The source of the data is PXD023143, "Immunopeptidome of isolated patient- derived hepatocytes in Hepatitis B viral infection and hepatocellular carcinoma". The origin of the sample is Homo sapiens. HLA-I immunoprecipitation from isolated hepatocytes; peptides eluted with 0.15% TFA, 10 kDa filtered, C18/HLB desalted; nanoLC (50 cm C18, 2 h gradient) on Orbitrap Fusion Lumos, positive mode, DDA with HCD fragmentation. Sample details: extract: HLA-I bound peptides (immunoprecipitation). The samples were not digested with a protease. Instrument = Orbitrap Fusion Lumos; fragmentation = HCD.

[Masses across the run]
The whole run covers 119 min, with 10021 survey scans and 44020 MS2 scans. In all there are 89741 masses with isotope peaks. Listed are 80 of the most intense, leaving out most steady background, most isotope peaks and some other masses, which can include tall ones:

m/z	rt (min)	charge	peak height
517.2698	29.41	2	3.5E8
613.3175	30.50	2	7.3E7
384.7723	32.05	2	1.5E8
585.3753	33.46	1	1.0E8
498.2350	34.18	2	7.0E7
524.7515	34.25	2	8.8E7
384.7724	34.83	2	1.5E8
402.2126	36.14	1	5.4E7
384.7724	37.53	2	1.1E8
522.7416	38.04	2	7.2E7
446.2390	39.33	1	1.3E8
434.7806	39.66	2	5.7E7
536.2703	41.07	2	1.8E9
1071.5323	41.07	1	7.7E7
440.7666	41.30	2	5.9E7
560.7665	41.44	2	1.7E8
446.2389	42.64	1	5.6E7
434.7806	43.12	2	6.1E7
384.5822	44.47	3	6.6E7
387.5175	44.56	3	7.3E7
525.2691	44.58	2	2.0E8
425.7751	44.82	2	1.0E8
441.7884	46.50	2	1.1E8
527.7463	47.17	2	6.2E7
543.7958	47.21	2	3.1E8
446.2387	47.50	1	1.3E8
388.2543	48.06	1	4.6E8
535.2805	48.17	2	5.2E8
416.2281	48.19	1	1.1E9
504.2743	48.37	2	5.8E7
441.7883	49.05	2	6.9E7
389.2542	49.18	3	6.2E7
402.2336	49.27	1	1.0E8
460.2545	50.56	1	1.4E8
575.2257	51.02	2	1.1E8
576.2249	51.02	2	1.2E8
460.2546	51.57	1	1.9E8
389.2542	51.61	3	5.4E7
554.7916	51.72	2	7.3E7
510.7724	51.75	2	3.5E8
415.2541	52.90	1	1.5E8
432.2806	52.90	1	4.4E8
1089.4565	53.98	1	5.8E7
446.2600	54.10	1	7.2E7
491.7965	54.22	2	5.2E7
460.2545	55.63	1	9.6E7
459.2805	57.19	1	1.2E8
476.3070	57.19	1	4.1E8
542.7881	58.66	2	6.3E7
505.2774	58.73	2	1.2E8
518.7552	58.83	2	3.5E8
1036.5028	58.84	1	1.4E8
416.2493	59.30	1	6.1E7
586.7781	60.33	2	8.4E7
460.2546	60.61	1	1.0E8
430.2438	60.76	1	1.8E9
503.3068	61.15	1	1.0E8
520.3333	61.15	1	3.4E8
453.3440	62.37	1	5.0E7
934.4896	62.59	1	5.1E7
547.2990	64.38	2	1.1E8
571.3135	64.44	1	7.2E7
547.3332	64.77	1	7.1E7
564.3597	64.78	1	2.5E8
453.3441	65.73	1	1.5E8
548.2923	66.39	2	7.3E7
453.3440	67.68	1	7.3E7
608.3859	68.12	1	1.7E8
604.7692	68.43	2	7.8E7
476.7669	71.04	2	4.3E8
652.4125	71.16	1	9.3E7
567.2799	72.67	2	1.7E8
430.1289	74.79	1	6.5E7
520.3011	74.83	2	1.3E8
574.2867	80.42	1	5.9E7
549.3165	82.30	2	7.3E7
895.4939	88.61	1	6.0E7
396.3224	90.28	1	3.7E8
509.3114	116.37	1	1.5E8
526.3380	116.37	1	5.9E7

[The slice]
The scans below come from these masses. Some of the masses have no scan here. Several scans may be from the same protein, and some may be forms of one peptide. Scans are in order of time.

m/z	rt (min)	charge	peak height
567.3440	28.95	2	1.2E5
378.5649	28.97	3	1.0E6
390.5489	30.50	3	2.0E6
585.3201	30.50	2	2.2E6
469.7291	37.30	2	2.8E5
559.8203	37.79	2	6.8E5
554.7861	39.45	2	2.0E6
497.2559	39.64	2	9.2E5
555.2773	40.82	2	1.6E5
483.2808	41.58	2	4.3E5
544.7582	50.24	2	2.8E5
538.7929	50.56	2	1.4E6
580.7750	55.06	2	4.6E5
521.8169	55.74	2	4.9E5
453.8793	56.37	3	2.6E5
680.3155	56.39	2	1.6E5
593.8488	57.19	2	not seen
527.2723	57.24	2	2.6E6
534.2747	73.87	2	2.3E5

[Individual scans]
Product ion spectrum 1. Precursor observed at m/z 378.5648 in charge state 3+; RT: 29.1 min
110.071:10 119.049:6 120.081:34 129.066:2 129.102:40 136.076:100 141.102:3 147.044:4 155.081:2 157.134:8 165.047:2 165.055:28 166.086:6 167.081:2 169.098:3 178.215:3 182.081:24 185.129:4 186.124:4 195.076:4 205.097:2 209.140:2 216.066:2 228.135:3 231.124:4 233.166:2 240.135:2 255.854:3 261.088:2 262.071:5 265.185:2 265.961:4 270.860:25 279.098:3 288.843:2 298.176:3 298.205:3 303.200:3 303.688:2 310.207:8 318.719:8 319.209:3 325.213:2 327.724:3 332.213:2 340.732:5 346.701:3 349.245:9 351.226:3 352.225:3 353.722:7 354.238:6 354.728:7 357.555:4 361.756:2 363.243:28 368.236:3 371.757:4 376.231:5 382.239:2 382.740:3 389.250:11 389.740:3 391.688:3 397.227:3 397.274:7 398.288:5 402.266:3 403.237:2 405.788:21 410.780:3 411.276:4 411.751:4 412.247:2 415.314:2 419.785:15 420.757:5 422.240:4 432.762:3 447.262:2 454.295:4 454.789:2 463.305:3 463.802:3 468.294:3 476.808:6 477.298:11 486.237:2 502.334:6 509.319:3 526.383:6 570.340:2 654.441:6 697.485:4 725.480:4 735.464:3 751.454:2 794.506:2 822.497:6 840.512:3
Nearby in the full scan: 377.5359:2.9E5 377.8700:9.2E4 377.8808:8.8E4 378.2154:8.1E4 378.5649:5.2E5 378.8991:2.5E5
Matched peaks:
| m/z | ion |
|---|---|
| 136.08 | immonium Y |
| 182.08 | y1 |
| 279.10 | y2-17 |
| 318.72 | b5-18(2+) |
| 319.21 | b5-17(2+) |
| 327.72 | b5(2+) |
| 354.24 | b6-18(2+) |
| 354.73 | b6-17(2+) |
| 363.24 | b6(2+) |
| 398.29 | b3 |
| 410.78 | b7-18(2+) |
| 411.28 | b7-17(2+) |
| 419.79 | b7(2+) |
| 468.29 | b8-17(2+) |
| 476.81 | b8(2+) |
| 526.38 | b4 |
| 654.44 | b5 |
| 697.49 | a6 |
| 725.48 | b6 |
Peptide candidates: {"RKLKQAINY": "very strong"}
Source protein: E3 SUMO-protein ligase ZNF451 (ZNF451, Q9Y4E5)

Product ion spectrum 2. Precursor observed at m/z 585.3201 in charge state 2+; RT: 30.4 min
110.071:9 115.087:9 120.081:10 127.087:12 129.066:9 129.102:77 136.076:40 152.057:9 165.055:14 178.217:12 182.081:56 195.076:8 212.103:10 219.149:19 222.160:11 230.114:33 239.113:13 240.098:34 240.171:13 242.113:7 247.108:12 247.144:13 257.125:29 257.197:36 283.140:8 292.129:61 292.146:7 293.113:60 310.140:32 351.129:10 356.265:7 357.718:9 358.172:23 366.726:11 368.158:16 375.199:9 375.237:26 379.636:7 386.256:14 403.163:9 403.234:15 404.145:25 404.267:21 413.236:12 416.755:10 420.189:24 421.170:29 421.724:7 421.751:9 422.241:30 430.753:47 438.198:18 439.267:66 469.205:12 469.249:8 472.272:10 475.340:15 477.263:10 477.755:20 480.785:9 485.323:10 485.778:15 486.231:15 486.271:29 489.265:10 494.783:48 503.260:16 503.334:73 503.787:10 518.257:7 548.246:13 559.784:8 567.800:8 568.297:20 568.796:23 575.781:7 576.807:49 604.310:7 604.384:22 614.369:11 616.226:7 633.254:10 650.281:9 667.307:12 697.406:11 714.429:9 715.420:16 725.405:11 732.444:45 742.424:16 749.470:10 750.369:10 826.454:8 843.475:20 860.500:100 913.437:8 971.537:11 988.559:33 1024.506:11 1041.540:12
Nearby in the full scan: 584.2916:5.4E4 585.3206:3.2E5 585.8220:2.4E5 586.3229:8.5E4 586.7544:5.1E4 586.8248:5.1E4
Matched peaks:
| m/z | ion |
|---|---|
| 120.08 | immonium F |
| 136.08 | immonium Y |
| 182.08 | y1 |
| 212.10 | int. TQ-18 |
| 219.15 | int. FV-28 |
| 230.11 | int. TQ |
| 240.17 | b2-17 |
| 247.14 | int. FV |
| 257.13 | int. QQ |
| 257.20 | b2 |
| 292.13 | y2-18 |
| 293.11 | y2-17 |
| 310.14 | y2 |
| 357.72 | b6-18(2+) |
| 358.17 | int. TQQ |
| 366.73 | b6(2+) |
| 375.24 | int. KFV |
| 386.26 | b3-18 |
| 404.27 | b3 |
| 420.19 | y3-18 |
| 421.17 | y3-17 |
| 421.75 | b7-18(2+) |
| 422.24 | b7-17(2+) |
| 430.75 | b7(2+) |
| 438.20 | y3 |
| 475.34 | a4 |
| 485.32 | b4-18 |
| 485.78 | b8-18(2+) |
| 486.23 | int. TQQQ |
| 486.27 | b8-17(2+) |
| 494.78 | b8(2+) |
| 503.33 | b4 |
| 548.25 | y4-18 |
| 576.81 | prec-17(2+) |
| 604.38 | b5 |
| 650.28 | y5-17 |
| 667.31 | y5 |
| 714.43 | b6-18 |
| 715.42 | b6-17 |
| 732.44 | b6 |
| 843.48 | b7-17 |
| 860.50 | b7 |
| 913.44 | y7 |
| 971.54 | b8-17 |
| 988.56 | b8 |
| 1024.51 | y8-17 |
| 1041.54 | y8 |
Peptide candidates: {"KKFVTQQQY": "very strong"}
Source protein: E3 SUMO-protein ligase ZNF451 (ZNF451, Q9Y4E5)

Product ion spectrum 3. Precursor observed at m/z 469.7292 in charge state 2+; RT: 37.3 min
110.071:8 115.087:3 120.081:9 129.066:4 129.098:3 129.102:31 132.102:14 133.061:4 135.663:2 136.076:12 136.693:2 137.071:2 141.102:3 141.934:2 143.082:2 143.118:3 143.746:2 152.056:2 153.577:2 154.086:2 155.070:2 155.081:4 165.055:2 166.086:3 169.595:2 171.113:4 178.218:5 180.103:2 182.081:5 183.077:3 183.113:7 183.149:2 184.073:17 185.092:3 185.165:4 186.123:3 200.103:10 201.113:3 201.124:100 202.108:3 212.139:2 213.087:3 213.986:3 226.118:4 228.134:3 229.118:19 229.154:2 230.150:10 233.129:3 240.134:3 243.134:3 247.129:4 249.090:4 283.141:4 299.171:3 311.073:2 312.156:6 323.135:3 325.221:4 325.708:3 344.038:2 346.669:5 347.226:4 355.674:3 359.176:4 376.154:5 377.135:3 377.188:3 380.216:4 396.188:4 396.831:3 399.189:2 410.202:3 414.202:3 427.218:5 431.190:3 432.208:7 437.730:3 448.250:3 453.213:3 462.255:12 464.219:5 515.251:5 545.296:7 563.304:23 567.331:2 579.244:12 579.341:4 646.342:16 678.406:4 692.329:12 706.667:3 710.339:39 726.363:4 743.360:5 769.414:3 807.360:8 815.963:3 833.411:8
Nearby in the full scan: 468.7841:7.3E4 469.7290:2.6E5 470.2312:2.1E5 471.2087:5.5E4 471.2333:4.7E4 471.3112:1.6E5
Matched peaks:
| m/z | ion |
|---|---|
| 132.10 | y1 |
| 201.12 | a2 |
| 229.12 | b2 |
| 247.13 | y2 |
| 312.16 | b3-64 |
| 346.67 | b6(2+) |
| 355.67 | y6(2+) |
| 359.18 | int. M(+15.99)TK-18 |
| 376.15 | b3 |
| 377.19 | int. M(+15.99)TK |
| 432.21 | int. TKSD |
| 437.73 | prec-64(2+) |
| 462.26 | y4 |
| 464.22 | int. M(+15.99)TKS |
| 545.30 | y5-18 |
| 563.30 | y5 |
| 646.34 | y6-64 |
| 692.33 | b6 |
| 710.34 | y6 |
| 743.36 | b7-64 |
| 807.36 | b7 |
Peptide candidates: {"DLM(+15.99)TKSDI": "very strong"}
Source protein: General transcription factor IIH subunit 3 (GTF2H3, Q13889)

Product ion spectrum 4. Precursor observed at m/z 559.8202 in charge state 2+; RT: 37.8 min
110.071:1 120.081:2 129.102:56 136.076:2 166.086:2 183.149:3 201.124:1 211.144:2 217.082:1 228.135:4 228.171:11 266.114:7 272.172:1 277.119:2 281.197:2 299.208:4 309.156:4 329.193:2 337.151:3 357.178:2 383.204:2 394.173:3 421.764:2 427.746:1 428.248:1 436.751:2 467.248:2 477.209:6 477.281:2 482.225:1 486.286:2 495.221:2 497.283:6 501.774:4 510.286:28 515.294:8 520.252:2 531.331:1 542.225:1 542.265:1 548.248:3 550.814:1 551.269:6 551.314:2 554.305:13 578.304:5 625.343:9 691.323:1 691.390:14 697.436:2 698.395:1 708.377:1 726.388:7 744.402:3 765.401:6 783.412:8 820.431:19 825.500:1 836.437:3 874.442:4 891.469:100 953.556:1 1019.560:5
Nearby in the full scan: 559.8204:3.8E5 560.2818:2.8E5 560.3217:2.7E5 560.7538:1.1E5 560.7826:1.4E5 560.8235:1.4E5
Matched peaks:
| m/z | ion |
|---|---|
| 120.08 | immonium F |
| 166.09 | y1 |
| 211.14 | b2-17 |
| 228.17 | b2 |
| 277.12 | y2-17 |
| 281.20 | b3-18 |
| 299.21 | b3 |
| 428.25 | b4 |
| 477.28 | b8(2+) |
| 501.77 | y8-17(2+) |
| 510.29 | y8(2+) |
| 550.81 | prec-18(2+) |
| 578.30 | y4 |
| 691.39 | y5 |
| 697.44 | b6 |
| 820.43 | y6 |
| 825.50 | b7 |
| 874.44 | y7-17 |
| 891.47 | y7 |
| 953.56 | b8 |
| 1019.56 | y8 |
Peptide candidates: {"VKAEIRQQF": "very strong"}
Source protein: Serine/threonine-protein phosphatase 2A 65 kDa regulatory subunit A beta isoform (PPP2R1B, P30154)

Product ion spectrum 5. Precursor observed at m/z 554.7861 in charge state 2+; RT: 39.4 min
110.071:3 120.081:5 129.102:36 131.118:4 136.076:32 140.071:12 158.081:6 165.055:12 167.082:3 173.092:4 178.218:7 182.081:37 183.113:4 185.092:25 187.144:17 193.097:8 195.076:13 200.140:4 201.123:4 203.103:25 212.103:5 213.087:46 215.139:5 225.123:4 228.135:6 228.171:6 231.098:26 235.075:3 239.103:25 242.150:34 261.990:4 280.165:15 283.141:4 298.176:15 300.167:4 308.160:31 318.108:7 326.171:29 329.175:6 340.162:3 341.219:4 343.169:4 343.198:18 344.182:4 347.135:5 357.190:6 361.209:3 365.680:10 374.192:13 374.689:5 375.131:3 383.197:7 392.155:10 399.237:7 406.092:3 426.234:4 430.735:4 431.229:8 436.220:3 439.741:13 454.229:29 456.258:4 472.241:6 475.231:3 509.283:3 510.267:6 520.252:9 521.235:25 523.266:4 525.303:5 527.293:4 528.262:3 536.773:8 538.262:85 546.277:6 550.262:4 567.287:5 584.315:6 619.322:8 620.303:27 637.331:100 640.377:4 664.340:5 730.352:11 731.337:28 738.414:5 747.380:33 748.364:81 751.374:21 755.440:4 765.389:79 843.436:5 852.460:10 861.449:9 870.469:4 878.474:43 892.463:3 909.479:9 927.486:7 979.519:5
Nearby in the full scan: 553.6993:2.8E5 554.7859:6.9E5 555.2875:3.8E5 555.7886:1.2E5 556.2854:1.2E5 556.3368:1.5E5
Matched peaks:
| m/z | ion |
|---|---|
| 136.08 | immonium Y |
| 182.08 | y1 |
| 187.14 | int. TI-28 |
| 200.14 | int. QV-28 |
| 203.10 | a2 |
| 213.09 | b2-18 |
| 215.14 | int. TI |
| 228.14 | int. QV |
| 228.17 | int. VK |
| 231.10 | b2 |
| 239.10 | y2 |
| 242.15 | int. IQ |
| 300.17 | int. KGN |
| 326.17 | b3-18 |
| 341.22 | int. IQV |
| 343.20 | int. TIQ |
| 344.18 | b3 |
| 357.19 | int. KGNG |
| 374.69 | y7-17(2+) |
| 383.20 | y7(2+) |
| 392.16 | y4-18 |
| 399.24 | int. VKGN |
| 431.23 | y8-17(2+) |
| 439.74 | y8(2+) |
| 454.23 | b4-18 |
| 472.24 | b4 |
| 521.24 | y5-17 |
| 538.26 | y5 |
| 546.28 | prec-17(2+) |
| 620.30 | y6-17 |
| 637.33 | y6 |
| 738.41 | b7-18 |
| 748.36 | y7-17 |
| 765.39 | y7 |
| 852.46 | b8-18 |
| 861.45 | y8-17 |
| 870.47 | b8 |
| 878.47 | y8 |
| 909.48 | b9-18 |
| 927.49 | b9 |
| 979.52 | y9 |
Peptide candidates: {"ETIQVKGNGY": "very strong"}
Source protein: Platelet-derived growth factor D (PDGFD, Q9GZP0)

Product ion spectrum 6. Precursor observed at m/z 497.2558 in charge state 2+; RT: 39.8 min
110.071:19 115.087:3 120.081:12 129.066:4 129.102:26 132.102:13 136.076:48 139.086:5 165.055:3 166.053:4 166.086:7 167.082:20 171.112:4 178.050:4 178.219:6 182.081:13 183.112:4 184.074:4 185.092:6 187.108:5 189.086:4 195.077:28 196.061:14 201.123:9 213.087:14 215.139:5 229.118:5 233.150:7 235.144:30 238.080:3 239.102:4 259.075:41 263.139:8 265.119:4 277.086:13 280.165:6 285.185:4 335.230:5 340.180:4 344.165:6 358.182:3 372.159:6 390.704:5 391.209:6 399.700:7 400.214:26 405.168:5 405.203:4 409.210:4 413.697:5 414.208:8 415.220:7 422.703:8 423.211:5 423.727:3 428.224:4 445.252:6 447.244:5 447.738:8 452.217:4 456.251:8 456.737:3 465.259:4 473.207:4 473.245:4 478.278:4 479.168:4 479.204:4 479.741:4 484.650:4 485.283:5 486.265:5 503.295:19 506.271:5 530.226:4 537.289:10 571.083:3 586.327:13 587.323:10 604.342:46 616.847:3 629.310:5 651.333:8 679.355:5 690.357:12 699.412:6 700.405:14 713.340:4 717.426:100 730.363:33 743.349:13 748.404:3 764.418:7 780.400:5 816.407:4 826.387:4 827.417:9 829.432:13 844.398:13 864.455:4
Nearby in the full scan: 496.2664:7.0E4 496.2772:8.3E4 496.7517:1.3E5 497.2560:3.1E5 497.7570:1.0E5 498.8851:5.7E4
Matched peaks:
| m/z | ion |
|---|---|
| 132.10 | y1 |
| 213.09 | b2-64 |
| 215.14 | y2-18 |
| 233.15 | y2 |
| 259.08 | b2-18 |
| 277.09 | b2 |
| 372.16 | b3-18 |
| 422.70 | b7-18(2+) |
| 423.73 | y7-18(2+) |
| 465.26 | prec-64(2+) |
| 473.21 | b4-18 |
| 473.25 | int. TRNT |
| 485.28 | y4-18 |
| 486.27 | y4-17 |
| 503.30 | y4 |
| 586.33 | y5-18 |
| 604.34 | y5 |
| 629.31 | b5-18 |
| 699.41 | y6-18 |
| 700.41 | y6-17 |
| 717.43 | y6 |
| 743.35 | b6-18 |
| 844.40 | b7-18 |
| 864.46 | y7 |
Peptide candidates: {"EM(+15.99)LTRNTL": "very strong"}
Source protein: E3 ubiquitin-protein ligase RNF213 (RNF213, Q63HN8)
Likely interfering peptide: YVSRPSHF (2+), giving y1 166.09, b2 263.14, b4 506.27, b6 690.36, y6 730.36, b7 827.42, y7 829.43

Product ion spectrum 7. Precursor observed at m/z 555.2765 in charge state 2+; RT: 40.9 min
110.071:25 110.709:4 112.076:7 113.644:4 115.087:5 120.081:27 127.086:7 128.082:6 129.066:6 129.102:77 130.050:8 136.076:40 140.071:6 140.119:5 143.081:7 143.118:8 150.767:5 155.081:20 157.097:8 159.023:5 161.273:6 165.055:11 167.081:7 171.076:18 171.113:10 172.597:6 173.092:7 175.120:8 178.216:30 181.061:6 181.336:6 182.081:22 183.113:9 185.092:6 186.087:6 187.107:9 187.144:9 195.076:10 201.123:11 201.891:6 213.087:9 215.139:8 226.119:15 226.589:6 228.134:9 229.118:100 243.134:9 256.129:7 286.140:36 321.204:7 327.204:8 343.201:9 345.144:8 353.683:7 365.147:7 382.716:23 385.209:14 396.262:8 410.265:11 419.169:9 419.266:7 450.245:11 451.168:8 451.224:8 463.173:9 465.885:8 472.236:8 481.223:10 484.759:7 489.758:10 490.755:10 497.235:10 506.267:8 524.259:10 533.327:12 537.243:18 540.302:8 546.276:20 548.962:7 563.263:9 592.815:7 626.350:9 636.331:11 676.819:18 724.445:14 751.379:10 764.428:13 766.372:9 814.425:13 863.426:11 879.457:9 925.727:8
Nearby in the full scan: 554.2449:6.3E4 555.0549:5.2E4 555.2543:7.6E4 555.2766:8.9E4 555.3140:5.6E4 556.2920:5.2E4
Matched peaks: none made
Peptide candidates: unassigned

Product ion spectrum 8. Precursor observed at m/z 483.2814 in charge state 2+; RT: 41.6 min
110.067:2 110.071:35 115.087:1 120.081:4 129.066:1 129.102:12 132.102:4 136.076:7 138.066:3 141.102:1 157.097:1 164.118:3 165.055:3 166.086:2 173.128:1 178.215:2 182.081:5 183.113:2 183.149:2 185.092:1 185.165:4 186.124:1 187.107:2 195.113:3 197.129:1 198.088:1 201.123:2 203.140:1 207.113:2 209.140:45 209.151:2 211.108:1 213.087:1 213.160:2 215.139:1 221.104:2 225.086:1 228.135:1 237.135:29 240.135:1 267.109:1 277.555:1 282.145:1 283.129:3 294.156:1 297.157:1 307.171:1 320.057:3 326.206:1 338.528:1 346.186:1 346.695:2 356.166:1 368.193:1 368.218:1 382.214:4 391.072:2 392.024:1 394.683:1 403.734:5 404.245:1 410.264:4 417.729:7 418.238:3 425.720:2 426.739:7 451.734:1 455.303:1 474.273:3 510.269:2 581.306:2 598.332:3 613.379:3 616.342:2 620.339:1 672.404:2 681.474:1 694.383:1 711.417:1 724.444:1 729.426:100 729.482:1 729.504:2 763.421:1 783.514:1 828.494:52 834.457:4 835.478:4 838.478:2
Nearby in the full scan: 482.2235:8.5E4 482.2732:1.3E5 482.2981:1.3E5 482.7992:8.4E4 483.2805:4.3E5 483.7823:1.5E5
Matched peaks:
| m/z | ion |
|---|---|
| 110.07 | immonium H |
| 129.10 | int. VG-28 |
| 132.10 | y1 |
| 157.10 | int. VG |
| 203.14 | y2 |
| 209.14 | a2 |
| 237.14 | b2 |
| 294.16 | b3 |
| 346.70 | b6(2+) |
| 382.21 | b7(2+) |
| 417.73 | b8(2+) |
| 474.27 | prec-18(2+) |
| 672.40 | y6 |
| 711.42 | y7-18 |
| 729.43 | y7 |
| 763.42 | b7 |
| 828.49 | y8 |
| 834.46 | b8 |
Peptide candidates: {"HVGLREAAL": "very strong"}
Source protein: Protein Atg16l2 (ATG16L2, Q8NAA4)

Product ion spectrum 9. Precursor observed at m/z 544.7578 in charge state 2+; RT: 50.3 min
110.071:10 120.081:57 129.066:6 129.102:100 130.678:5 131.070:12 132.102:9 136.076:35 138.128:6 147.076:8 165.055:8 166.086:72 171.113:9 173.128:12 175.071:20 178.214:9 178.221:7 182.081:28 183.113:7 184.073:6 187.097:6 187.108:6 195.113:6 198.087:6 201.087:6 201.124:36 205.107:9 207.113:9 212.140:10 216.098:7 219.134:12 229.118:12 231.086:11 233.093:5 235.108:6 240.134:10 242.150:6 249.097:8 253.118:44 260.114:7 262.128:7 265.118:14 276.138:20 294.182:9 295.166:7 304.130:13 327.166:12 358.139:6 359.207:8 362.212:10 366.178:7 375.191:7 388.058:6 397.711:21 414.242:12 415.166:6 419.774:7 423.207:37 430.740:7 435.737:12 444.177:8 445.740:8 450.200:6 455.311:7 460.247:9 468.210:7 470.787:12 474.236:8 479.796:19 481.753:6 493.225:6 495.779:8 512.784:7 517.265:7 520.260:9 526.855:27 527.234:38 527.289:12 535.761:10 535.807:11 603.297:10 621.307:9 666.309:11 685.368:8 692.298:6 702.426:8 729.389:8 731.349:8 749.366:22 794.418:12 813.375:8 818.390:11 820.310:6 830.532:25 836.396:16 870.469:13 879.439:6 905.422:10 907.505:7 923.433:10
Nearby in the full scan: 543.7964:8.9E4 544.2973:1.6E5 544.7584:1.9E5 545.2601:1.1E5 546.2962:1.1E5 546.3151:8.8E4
Matched peaks:
| m/z | ion |
|---|---|
| 120.08 | immonium F |
| 166.09 | y1 |
| 212.14 | b2-64 |
| 235.11 | y2-18 |
| 253.12 | y2 |
| 276.14 | b2 |
| 327.17 | int. PTQ |
| 359.21 | b3-64 |
| 366.18 | b6-18(2+) |
| 423.21 | b3 |
| 450.20 | y4-18 |
| 468.21 | y4 |
| 474.24 | int. FPTQ |
| 520.26 | b4 |
| 603.30 | b5-18 |
| 621.31 | b5 |
| 666.31 | y6 |
| 685.37 | b6-64 |
| 731.35 | b6-18 |
| 749.37 | b6 |
| 813.38 | y7 |
| 818.39 | b7-18 |
| 836.40 | b7 |
| 905.42 | b8-18 |
| 923.43 | b8 |
Peptide candidates: {"M(+15.99)KFPTQSSF": "very strong"}
Source protein: Protein TANC2 (TANC2, Q9HCD6)

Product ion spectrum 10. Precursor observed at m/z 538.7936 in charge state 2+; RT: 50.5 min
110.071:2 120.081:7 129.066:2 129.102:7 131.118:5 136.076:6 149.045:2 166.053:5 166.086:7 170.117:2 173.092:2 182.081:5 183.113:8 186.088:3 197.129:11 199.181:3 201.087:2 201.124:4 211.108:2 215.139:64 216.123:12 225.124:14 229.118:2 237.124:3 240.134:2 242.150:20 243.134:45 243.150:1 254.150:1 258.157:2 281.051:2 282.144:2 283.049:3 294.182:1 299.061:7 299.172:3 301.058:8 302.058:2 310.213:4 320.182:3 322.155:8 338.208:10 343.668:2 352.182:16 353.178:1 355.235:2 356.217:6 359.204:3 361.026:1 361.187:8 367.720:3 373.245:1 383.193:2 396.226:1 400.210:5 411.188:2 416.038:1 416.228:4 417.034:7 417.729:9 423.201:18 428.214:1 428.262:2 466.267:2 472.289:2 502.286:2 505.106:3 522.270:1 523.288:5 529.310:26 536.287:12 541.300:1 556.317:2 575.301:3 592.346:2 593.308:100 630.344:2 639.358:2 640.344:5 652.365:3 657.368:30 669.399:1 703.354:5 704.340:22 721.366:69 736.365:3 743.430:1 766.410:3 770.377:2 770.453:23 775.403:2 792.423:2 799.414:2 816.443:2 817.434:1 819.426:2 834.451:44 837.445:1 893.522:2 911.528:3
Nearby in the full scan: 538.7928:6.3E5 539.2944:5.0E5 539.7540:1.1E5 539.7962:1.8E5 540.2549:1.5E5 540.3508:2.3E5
Matched peaks:
| m/z | ion |
|---|---|
| 166.05 | y1 |
| 186.09 | int. QG |
| 215.14 | a2 |
| 225.12 | b2-18 |
| 242.15 | int. IQ |
| 243.13 | b2 |
| 258.16 | y2-64 |
| 299.17 | int. IQG |
| 322.16 | y2 |
| 338.21 | b3-18 |
| 352.18 | y6-18(2+) |
| 355.24 | int. IIQ |
| 356.22 | b3 |
| 359.20 | y3-64 |
| 361.19 | y6(2+) |
| 417.73 | y7(2+) |
| 423.20 | y3 |
| 428.26 | int. GLTR |
| 466.27 | b4-18 |
| 472.29 | y4-64 |
| 523.29 | b5-18 |
| 529.31 | y5-64 |
| 536.29 | y4 |
| 541.30 | b5 |
| 575.30 | y5-18 |
| 593.31 | y5 |
| 657.37 | y6-64 |
| 703.35 | y6-18 |
| 704.34 | y6-17 |
| 721.37 | y6 |
| 770.45 | y7-64 |
| 816.44 | y7-18 |
| 834.45 | y7 |
| 893.52 | b8-18 |
| 911.53 | b8 |
Peptide candidates: {"EIIQGLTRM(+15.99)": "very strong"}
Source protein: Collagen alpha-1(VI) chain (COL6A1, P12109)

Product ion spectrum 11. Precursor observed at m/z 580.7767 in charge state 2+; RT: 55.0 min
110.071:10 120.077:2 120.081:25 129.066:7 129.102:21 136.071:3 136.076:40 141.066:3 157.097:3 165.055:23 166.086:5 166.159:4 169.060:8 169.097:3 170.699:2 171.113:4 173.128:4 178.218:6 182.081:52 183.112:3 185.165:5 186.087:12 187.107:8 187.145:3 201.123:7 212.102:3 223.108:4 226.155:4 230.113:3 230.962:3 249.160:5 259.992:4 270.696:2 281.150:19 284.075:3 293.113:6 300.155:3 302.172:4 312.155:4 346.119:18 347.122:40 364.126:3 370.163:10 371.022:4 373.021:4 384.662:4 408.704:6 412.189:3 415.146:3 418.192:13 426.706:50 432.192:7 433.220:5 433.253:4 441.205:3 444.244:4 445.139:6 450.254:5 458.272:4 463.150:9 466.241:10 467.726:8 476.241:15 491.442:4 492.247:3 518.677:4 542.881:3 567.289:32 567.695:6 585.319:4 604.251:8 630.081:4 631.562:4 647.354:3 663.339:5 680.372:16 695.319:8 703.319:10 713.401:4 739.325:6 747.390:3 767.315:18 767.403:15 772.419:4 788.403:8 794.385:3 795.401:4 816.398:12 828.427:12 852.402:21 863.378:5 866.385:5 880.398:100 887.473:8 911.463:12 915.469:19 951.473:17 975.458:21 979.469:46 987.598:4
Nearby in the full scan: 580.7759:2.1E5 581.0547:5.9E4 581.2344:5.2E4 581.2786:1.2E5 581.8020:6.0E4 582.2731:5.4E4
Matched peaks:
| m/z | ion |
|---|---|
| 136.08 | immonium Y |
| 169.06 | b2-17 |
| 182.08 | y1 |
| 186.09 | b2 |
| 281.15 | y2 |
| 432.19 | b7-17(2+) |
| 433.25 | int. RYL |
| 604.25 | b5 |
| 703.32 | b6-64 |
| 713.40 | y5 |
| 739.33 | a6 |
| 767.32 | b6 |
| 816.40 | b7-64 |
| 828.43 | y6 |
| 852.40 | a7 |
| 863.38 | b7-17 |
| 880.40 | b7 |
| 911.46 | y7-64 |
| 915.47 | b8-64 |
| 951.47 | a8 |
| 975.46 | y7 |
| 979.47 | b8 |
Peptide candidates: {"GQM(+15.99)DRYLVY": "very strong"}
Source protein: E3 ubiquitin-protein ligase RNF213 (RNF213, Q63HN8)

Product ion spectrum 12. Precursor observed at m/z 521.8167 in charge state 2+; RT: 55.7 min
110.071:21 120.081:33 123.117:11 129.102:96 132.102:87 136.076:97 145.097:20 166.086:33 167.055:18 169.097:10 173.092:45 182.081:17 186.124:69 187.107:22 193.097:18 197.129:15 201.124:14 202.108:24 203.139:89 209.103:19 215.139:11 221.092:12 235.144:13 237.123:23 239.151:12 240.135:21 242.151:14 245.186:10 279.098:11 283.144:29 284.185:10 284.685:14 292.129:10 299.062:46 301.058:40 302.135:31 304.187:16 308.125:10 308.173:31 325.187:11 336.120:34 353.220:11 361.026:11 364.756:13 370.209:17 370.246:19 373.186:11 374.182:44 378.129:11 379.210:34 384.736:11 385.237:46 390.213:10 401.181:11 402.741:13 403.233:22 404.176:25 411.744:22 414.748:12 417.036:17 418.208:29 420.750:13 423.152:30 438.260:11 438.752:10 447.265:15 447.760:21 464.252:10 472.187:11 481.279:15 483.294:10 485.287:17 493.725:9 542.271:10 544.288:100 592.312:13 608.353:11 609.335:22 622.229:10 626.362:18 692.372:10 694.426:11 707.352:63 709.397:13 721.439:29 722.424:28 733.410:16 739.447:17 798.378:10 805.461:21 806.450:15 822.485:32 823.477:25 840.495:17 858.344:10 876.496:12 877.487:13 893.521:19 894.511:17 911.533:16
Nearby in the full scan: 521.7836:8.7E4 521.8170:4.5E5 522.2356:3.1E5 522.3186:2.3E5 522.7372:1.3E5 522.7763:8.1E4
Matched peaks:
| m/z | ion |
|---|---|
| 132.10 | y1 |
| 203.14 | y2 |
| 239.15 | b2-18 |
| 240.14 | b2-17 |
| 304.19 | y3 |
| 353.22 | b3-17 |
| 370.21 | int. IQQ |
| 370.25 | b3 |
| 411.74 | b7-18(2+) |
| 420.75 | b7(2+) |
| 447.27 | b8-18(2+) |
| 447.76 | b8-17(2+) |
| 481.28 | b4-17 |
| 483.29 | int. IQQL |
| 608.35 | b5-18 |
| 609.34 | b5-17 |
| 626.36 | b5 |
| 721.44 | b6-18 |
| 722.42 | b6-17 |
| 739.45 | b6 |
| 822.49 | b7-18 |
| 840.50 | b7 |
| 893.52 | b8-18 |
| 894.51 | b8-17 |
| 911.53 | b8 |
Peptide candidates: {"QKIQQLTAL": "very strong"}
Source protein: Prefoldin subunit 5 (PFDN5, Q99471)

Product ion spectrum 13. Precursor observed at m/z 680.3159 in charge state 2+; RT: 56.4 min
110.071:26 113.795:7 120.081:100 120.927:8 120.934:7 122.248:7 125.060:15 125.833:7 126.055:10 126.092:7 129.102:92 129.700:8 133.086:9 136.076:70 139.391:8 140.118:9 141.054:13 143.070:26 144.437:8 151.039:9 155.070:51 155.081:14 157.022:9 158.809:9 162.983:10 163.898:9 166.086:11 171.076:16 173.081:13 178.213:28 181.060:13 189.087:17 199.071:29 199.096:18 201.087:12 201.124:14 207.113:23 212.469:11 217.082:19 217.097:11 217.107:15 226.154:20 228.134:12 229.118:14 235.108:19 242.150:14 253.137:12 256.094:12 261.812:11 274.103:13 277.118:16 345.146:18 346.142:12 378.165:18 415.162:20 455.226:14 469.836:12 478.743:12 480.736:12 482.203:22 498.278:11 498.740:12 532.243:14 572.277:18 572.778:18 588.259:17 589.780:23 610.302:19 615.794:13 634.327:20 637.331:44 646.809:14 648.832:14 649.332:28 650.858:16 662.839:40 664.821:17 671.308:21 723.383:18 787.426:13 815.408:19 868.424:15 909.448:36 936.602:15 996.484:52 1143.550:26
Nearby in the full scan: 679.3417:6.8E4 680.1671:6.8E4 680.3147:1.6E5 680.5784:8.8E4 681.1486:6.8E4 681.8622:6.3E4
Matched peaks:
| m/z | ion |
|---|---|
| 110.07 | immonium H |
| 120.08 | immonium F |
| 136.08 | immonium Y |
| 189.09 | a2 |
| 199.07 | b2-18 |
| 217.08 | b2 |
| 256.09 | int. SAD-18 |
| 274.10 | int. SAD |
| 345.15 | y2 |
| 346.14 | b3-18 |
| 455.23 | y7(2+) |
| 482.20 | y3 |
| 498.74 | y8(2+) |
| 572.28 | y9(2+) |
| 572.78 | y9(2+) iso1 |
| 589.78 | b10(2+) |
| 610.30 | y4 |
| 615.79 | y10(2+) |
| 671.31 | prec-18(2+) |
| 723.38 | y5 |
| 909.45 | y7 |
| 996.48 | y8 |
| 1143.55 | y9 |
Peptide candidates: {"ESFSADIKHYY": "very strong"}
Source protein: Corticosteroid-binding globulin (SERPINA6, P08185)

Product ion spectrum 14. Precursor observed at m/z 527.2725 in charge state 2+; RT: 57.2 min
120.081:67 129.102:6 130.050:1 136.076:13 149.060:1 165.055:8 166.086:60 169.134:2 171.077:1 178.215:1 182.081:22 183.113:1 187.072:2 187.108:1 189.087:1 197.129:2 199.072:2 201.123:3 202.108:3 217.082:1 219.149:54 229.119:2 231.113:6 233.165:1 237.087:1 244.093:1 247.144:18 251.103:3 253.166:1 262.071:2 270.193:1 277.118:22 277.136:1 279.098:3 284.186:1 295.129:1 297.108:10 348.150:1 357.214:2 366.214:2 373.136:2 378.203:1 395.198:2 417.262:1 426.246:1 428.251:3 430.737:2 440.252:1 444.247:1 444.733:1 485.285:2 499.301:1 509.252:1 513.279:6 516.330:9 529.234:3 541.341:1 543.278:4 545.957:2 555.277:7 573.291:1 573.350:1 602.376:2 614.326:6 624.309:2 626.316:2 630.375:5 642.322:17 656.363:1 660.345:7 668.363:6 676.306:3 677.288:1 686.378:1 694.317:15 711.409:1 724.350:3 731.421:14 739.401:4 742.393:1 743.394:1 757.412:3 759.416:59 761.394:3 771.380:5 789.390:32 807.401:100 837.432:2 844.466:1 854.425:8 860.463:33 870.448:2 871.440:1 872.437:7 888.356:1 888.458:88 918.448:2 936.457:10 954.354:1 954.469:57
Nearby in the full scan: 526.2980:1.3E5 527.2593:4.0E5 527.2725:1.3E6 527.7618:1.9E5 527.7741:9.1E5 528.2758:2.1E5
Matched peaks:
| m/z | ion |
|---|---|
| 120.08 | immonium F |
| 166.09 | y1 |
| 187.07 | int. GE |
| 219.15 | a2 |
| 244.09 | int. GGE |
| 247.14 | b2 |
| 270.19 | int. IR |
| 277.12 | y2-18 |
| 295.13 | y2 |
| 373.14 | int. GGEE |
| 395.20 | y7-18(2+) |
| 417.26 | int. FIR |
| 444.73 | b8(2+) |
| 499.30 | b4-17 |
| 516.33 | b4 |
| 573.35 | b5 |
| 602.38 | a6 |
| 630.38 | b6 |
| 676.31 | y6-18 |
| 677.29 | y6-17 |
| 694.32 | y6 |
| 731.42 | a7 |
| 742.39 | b7-17 |
| 759.42 | b7 |
| 789.39 | y7-18 |
| 807.40 | y7 |
| 860.46 | a8 |
| 870.45 | b8-18 |
| 871.44 | b8-17 |
| 888.46 | b8 |
| 936.46 | y8-18 |
| 954.47 | y8 |
Peptide candidates: {"VFIRGGEEF": "very strong"}
Source protein: E3 ubiquitin-protein ligase RNF213 (RNF213, Q63HN8)

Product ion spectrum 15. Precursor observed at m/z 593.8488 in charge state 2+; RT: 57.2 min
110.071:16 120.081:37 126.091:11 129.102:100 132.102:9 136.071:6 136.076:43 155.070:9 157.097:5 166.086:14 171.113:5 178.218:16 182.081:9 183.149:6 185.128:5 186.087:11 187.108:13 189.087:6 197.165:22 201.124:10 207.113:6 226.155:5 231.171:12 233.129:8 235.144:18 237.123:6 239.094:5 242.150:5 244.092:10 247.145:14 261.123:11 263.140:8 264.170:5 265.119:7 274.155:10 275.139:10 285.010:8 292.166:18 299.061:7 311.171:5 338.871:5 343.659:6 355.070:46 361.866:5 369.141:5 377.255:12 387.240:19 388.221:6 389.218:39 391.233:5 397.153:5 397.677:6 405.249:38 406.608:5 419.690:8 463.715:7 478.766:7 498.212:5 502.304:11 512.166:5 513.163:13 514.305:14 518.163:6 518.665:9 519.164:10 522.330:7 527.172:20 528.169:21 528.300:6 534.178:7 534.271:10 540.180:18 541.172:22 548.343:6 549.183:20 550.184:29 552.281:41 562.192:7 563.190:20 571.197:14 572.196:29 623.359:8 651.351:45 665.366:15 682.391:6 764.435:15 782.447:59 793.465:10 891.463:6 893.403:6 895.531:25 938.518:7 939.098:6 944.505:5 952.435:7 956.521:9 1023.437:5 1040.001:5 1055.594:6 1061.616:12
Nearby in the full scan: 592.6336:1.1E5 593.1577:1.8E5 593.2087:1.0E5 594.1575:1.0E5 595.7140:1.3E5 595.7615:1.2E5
Matched peaks:
| m/z | ion |
|---|---|
| 132.10 | y1 |
| 136.08 | immonium Y |
| 231.17 | y2 |
| 264.17 | a2 |
| 274.16 | b2-18 |
| 275.14 | b2-17 |
| 292.17 | b2 |
| 377.26 | a3 |
| 387.24 | b3-18 |
| 388.22 | b3-17 |
| 389.22 | int. PYK |
| 391.23 | int. KYV |
| 405.25 | b3 |
| 478.77 | b7(2+) |
| 502.30 | b4 |
| 522.33 | y4 |
| 528.30 | b8(2+) |
| 552.28 | int. PYKY |
| 651.35 | int. PYKYV |
| 665.37 | b5 |
| 782.45 | y6 |
| 793.47 | b6 |
| 895.53 | y7 |
| 938.52 | b7-18 |
| 956.52 | b7 |
| 1055.59 | b8 |
Peptide candidates: {"KYIPYKYVI": "very strong"}
Source protein: E3 ubiquitin-protein ligase RNF213 (RNF213, Q63HN8)

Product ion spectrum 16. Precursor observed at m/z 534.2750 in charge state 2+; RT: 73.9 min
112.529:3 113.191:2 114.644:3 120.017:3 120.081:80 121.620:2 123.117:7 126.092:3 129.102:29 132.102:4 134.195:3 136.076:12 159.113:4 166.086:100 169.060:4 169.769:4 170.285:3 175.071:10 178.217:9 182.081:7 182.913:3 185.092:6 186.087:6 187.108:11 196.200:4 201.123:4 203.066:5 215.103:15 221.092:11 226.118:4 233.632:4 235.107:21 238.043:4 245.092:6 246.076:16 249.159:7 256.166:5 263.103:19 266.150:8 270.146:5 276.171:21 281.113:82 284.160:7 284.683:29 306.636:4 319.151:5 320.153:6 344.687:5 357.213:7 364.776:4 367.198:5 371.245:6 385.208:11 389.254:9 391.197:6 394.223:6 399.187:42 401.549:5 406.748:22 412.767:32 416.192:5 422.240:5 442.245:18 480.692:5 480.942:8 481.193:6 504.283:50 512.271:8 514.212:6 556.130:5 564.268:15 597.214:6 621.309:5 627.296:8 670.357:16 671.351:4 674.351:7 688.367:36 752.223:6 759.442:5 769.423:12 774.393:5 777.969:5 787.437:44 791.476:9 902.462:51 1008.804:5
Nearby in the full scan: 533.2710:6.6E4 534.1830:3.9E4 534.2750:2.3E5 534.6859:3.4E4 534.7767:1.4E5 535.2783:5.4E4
Matched peaks:
| m/z | ion |
|---|---|
| 120.08 | immonium F |
| 159.11 | int. SV-28 |
| 166.09 | y1 |
| 185.09 | int. PS |
| 187.11 | int. SV |
| 215.10 | int. VD |
| 263.10 | y2-18 |
| 266.15 | int. PSV-18 |
| 276.17 | b2 |
| 281.11 | y2 |
| 284.16 | int. PSV |
| 344.69 | b6(2+) |
| 357.21 | int. KLD |
| 371.25 | b3-18 |
| 389.25 | b3 |
| 394.22 | b7(2+) |
| 399.19 | int. DPSV |
| 504.28 | b4 |
| 564.27 | y5 |
| 670.36 | b6-18 |
| 688.37 | b6 |
| 759.44 | a7 |
| 769.42 | b7-18 |
| 787.44 | b7 |
| 902.46 | b8 |
Peptide candidates: {"FKLDPSVDF": "very strong"}
Source protein: E3 ubiquitin-protein ligase RNF213 (RNF213, Q63HN8)

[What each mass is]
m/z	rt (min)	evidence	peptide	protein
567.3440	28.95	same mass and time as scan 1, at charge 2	RKLKQAINY	ZNF451
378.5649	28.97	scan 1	RKLKQAINY	ZNF451
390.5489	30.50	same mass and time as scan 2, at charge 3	KKFVTQQQY	ZNF451
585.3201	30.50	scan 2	KKFVTQQQY	ZNF451
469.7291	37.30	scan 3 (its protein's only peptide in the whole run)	DLM(+15.99)TKSDI	GTF2H3 (rests on one peptide)
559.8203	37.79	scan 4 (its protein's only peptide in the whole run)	VKAEIRQQF	PPP2R1B (rests on one peptide)
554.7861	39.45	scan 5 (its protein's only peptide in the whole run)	ETIQVKGNGY	PDGFD (rests on one peptide)
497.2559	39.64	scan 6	EM(+15.99)LTRNTL	RNF213
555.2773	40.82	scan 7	not assigned	-
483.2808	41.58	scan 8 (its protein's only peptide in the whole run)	HVGLREAAL	ATG16L2 (rests on one peptide)
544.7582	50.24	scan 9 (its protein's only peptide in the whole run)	M(+15.99)KFPTQSSF	TANC2 (rests on one peptide)
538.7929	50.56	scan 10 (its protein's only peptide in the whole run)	EIIQGLTRM(+15.99)	COL6A1 (rests on one peptide)
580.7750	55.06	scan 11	GQM(+15.99)DRYLVY	RNF213
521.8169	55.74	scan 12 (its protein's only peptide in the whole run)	QKIQQLTAL	PFDN5 (rests on one peptide)
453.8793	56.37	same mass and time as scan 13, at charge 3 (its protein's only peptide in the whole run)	ESFSADIKHYY	SERPINA6 (rests on one peptide)
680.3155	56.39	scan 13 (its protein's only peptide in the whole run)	ESFSADIKHYY	SERPINA6 (rests on one peptide)
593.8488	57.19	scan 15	KYIPYKYVI	RNF213
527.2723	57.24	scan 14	VFIRGGEEF	RNF213
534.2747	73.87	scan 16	FKLDPSVDF	RNF213

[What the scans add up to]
- Scans 1 and 2: 2 peptides of E3 SUMO-protein ligase ZNF451 (ZNF451, Q9Y4E5). These scans cover residues 219-227 and 842-850 of its 1061 residues.
- Scans 6, 11, 14, 15 and 16: 5 peptides of E3 ubiquitin-protein ligase RNF213 (RNF213, Q63HN8). These scans cover residues 400-408, 446-454, 1477-1485, 3868-3875 and 4322-4330 of its 5207 residues.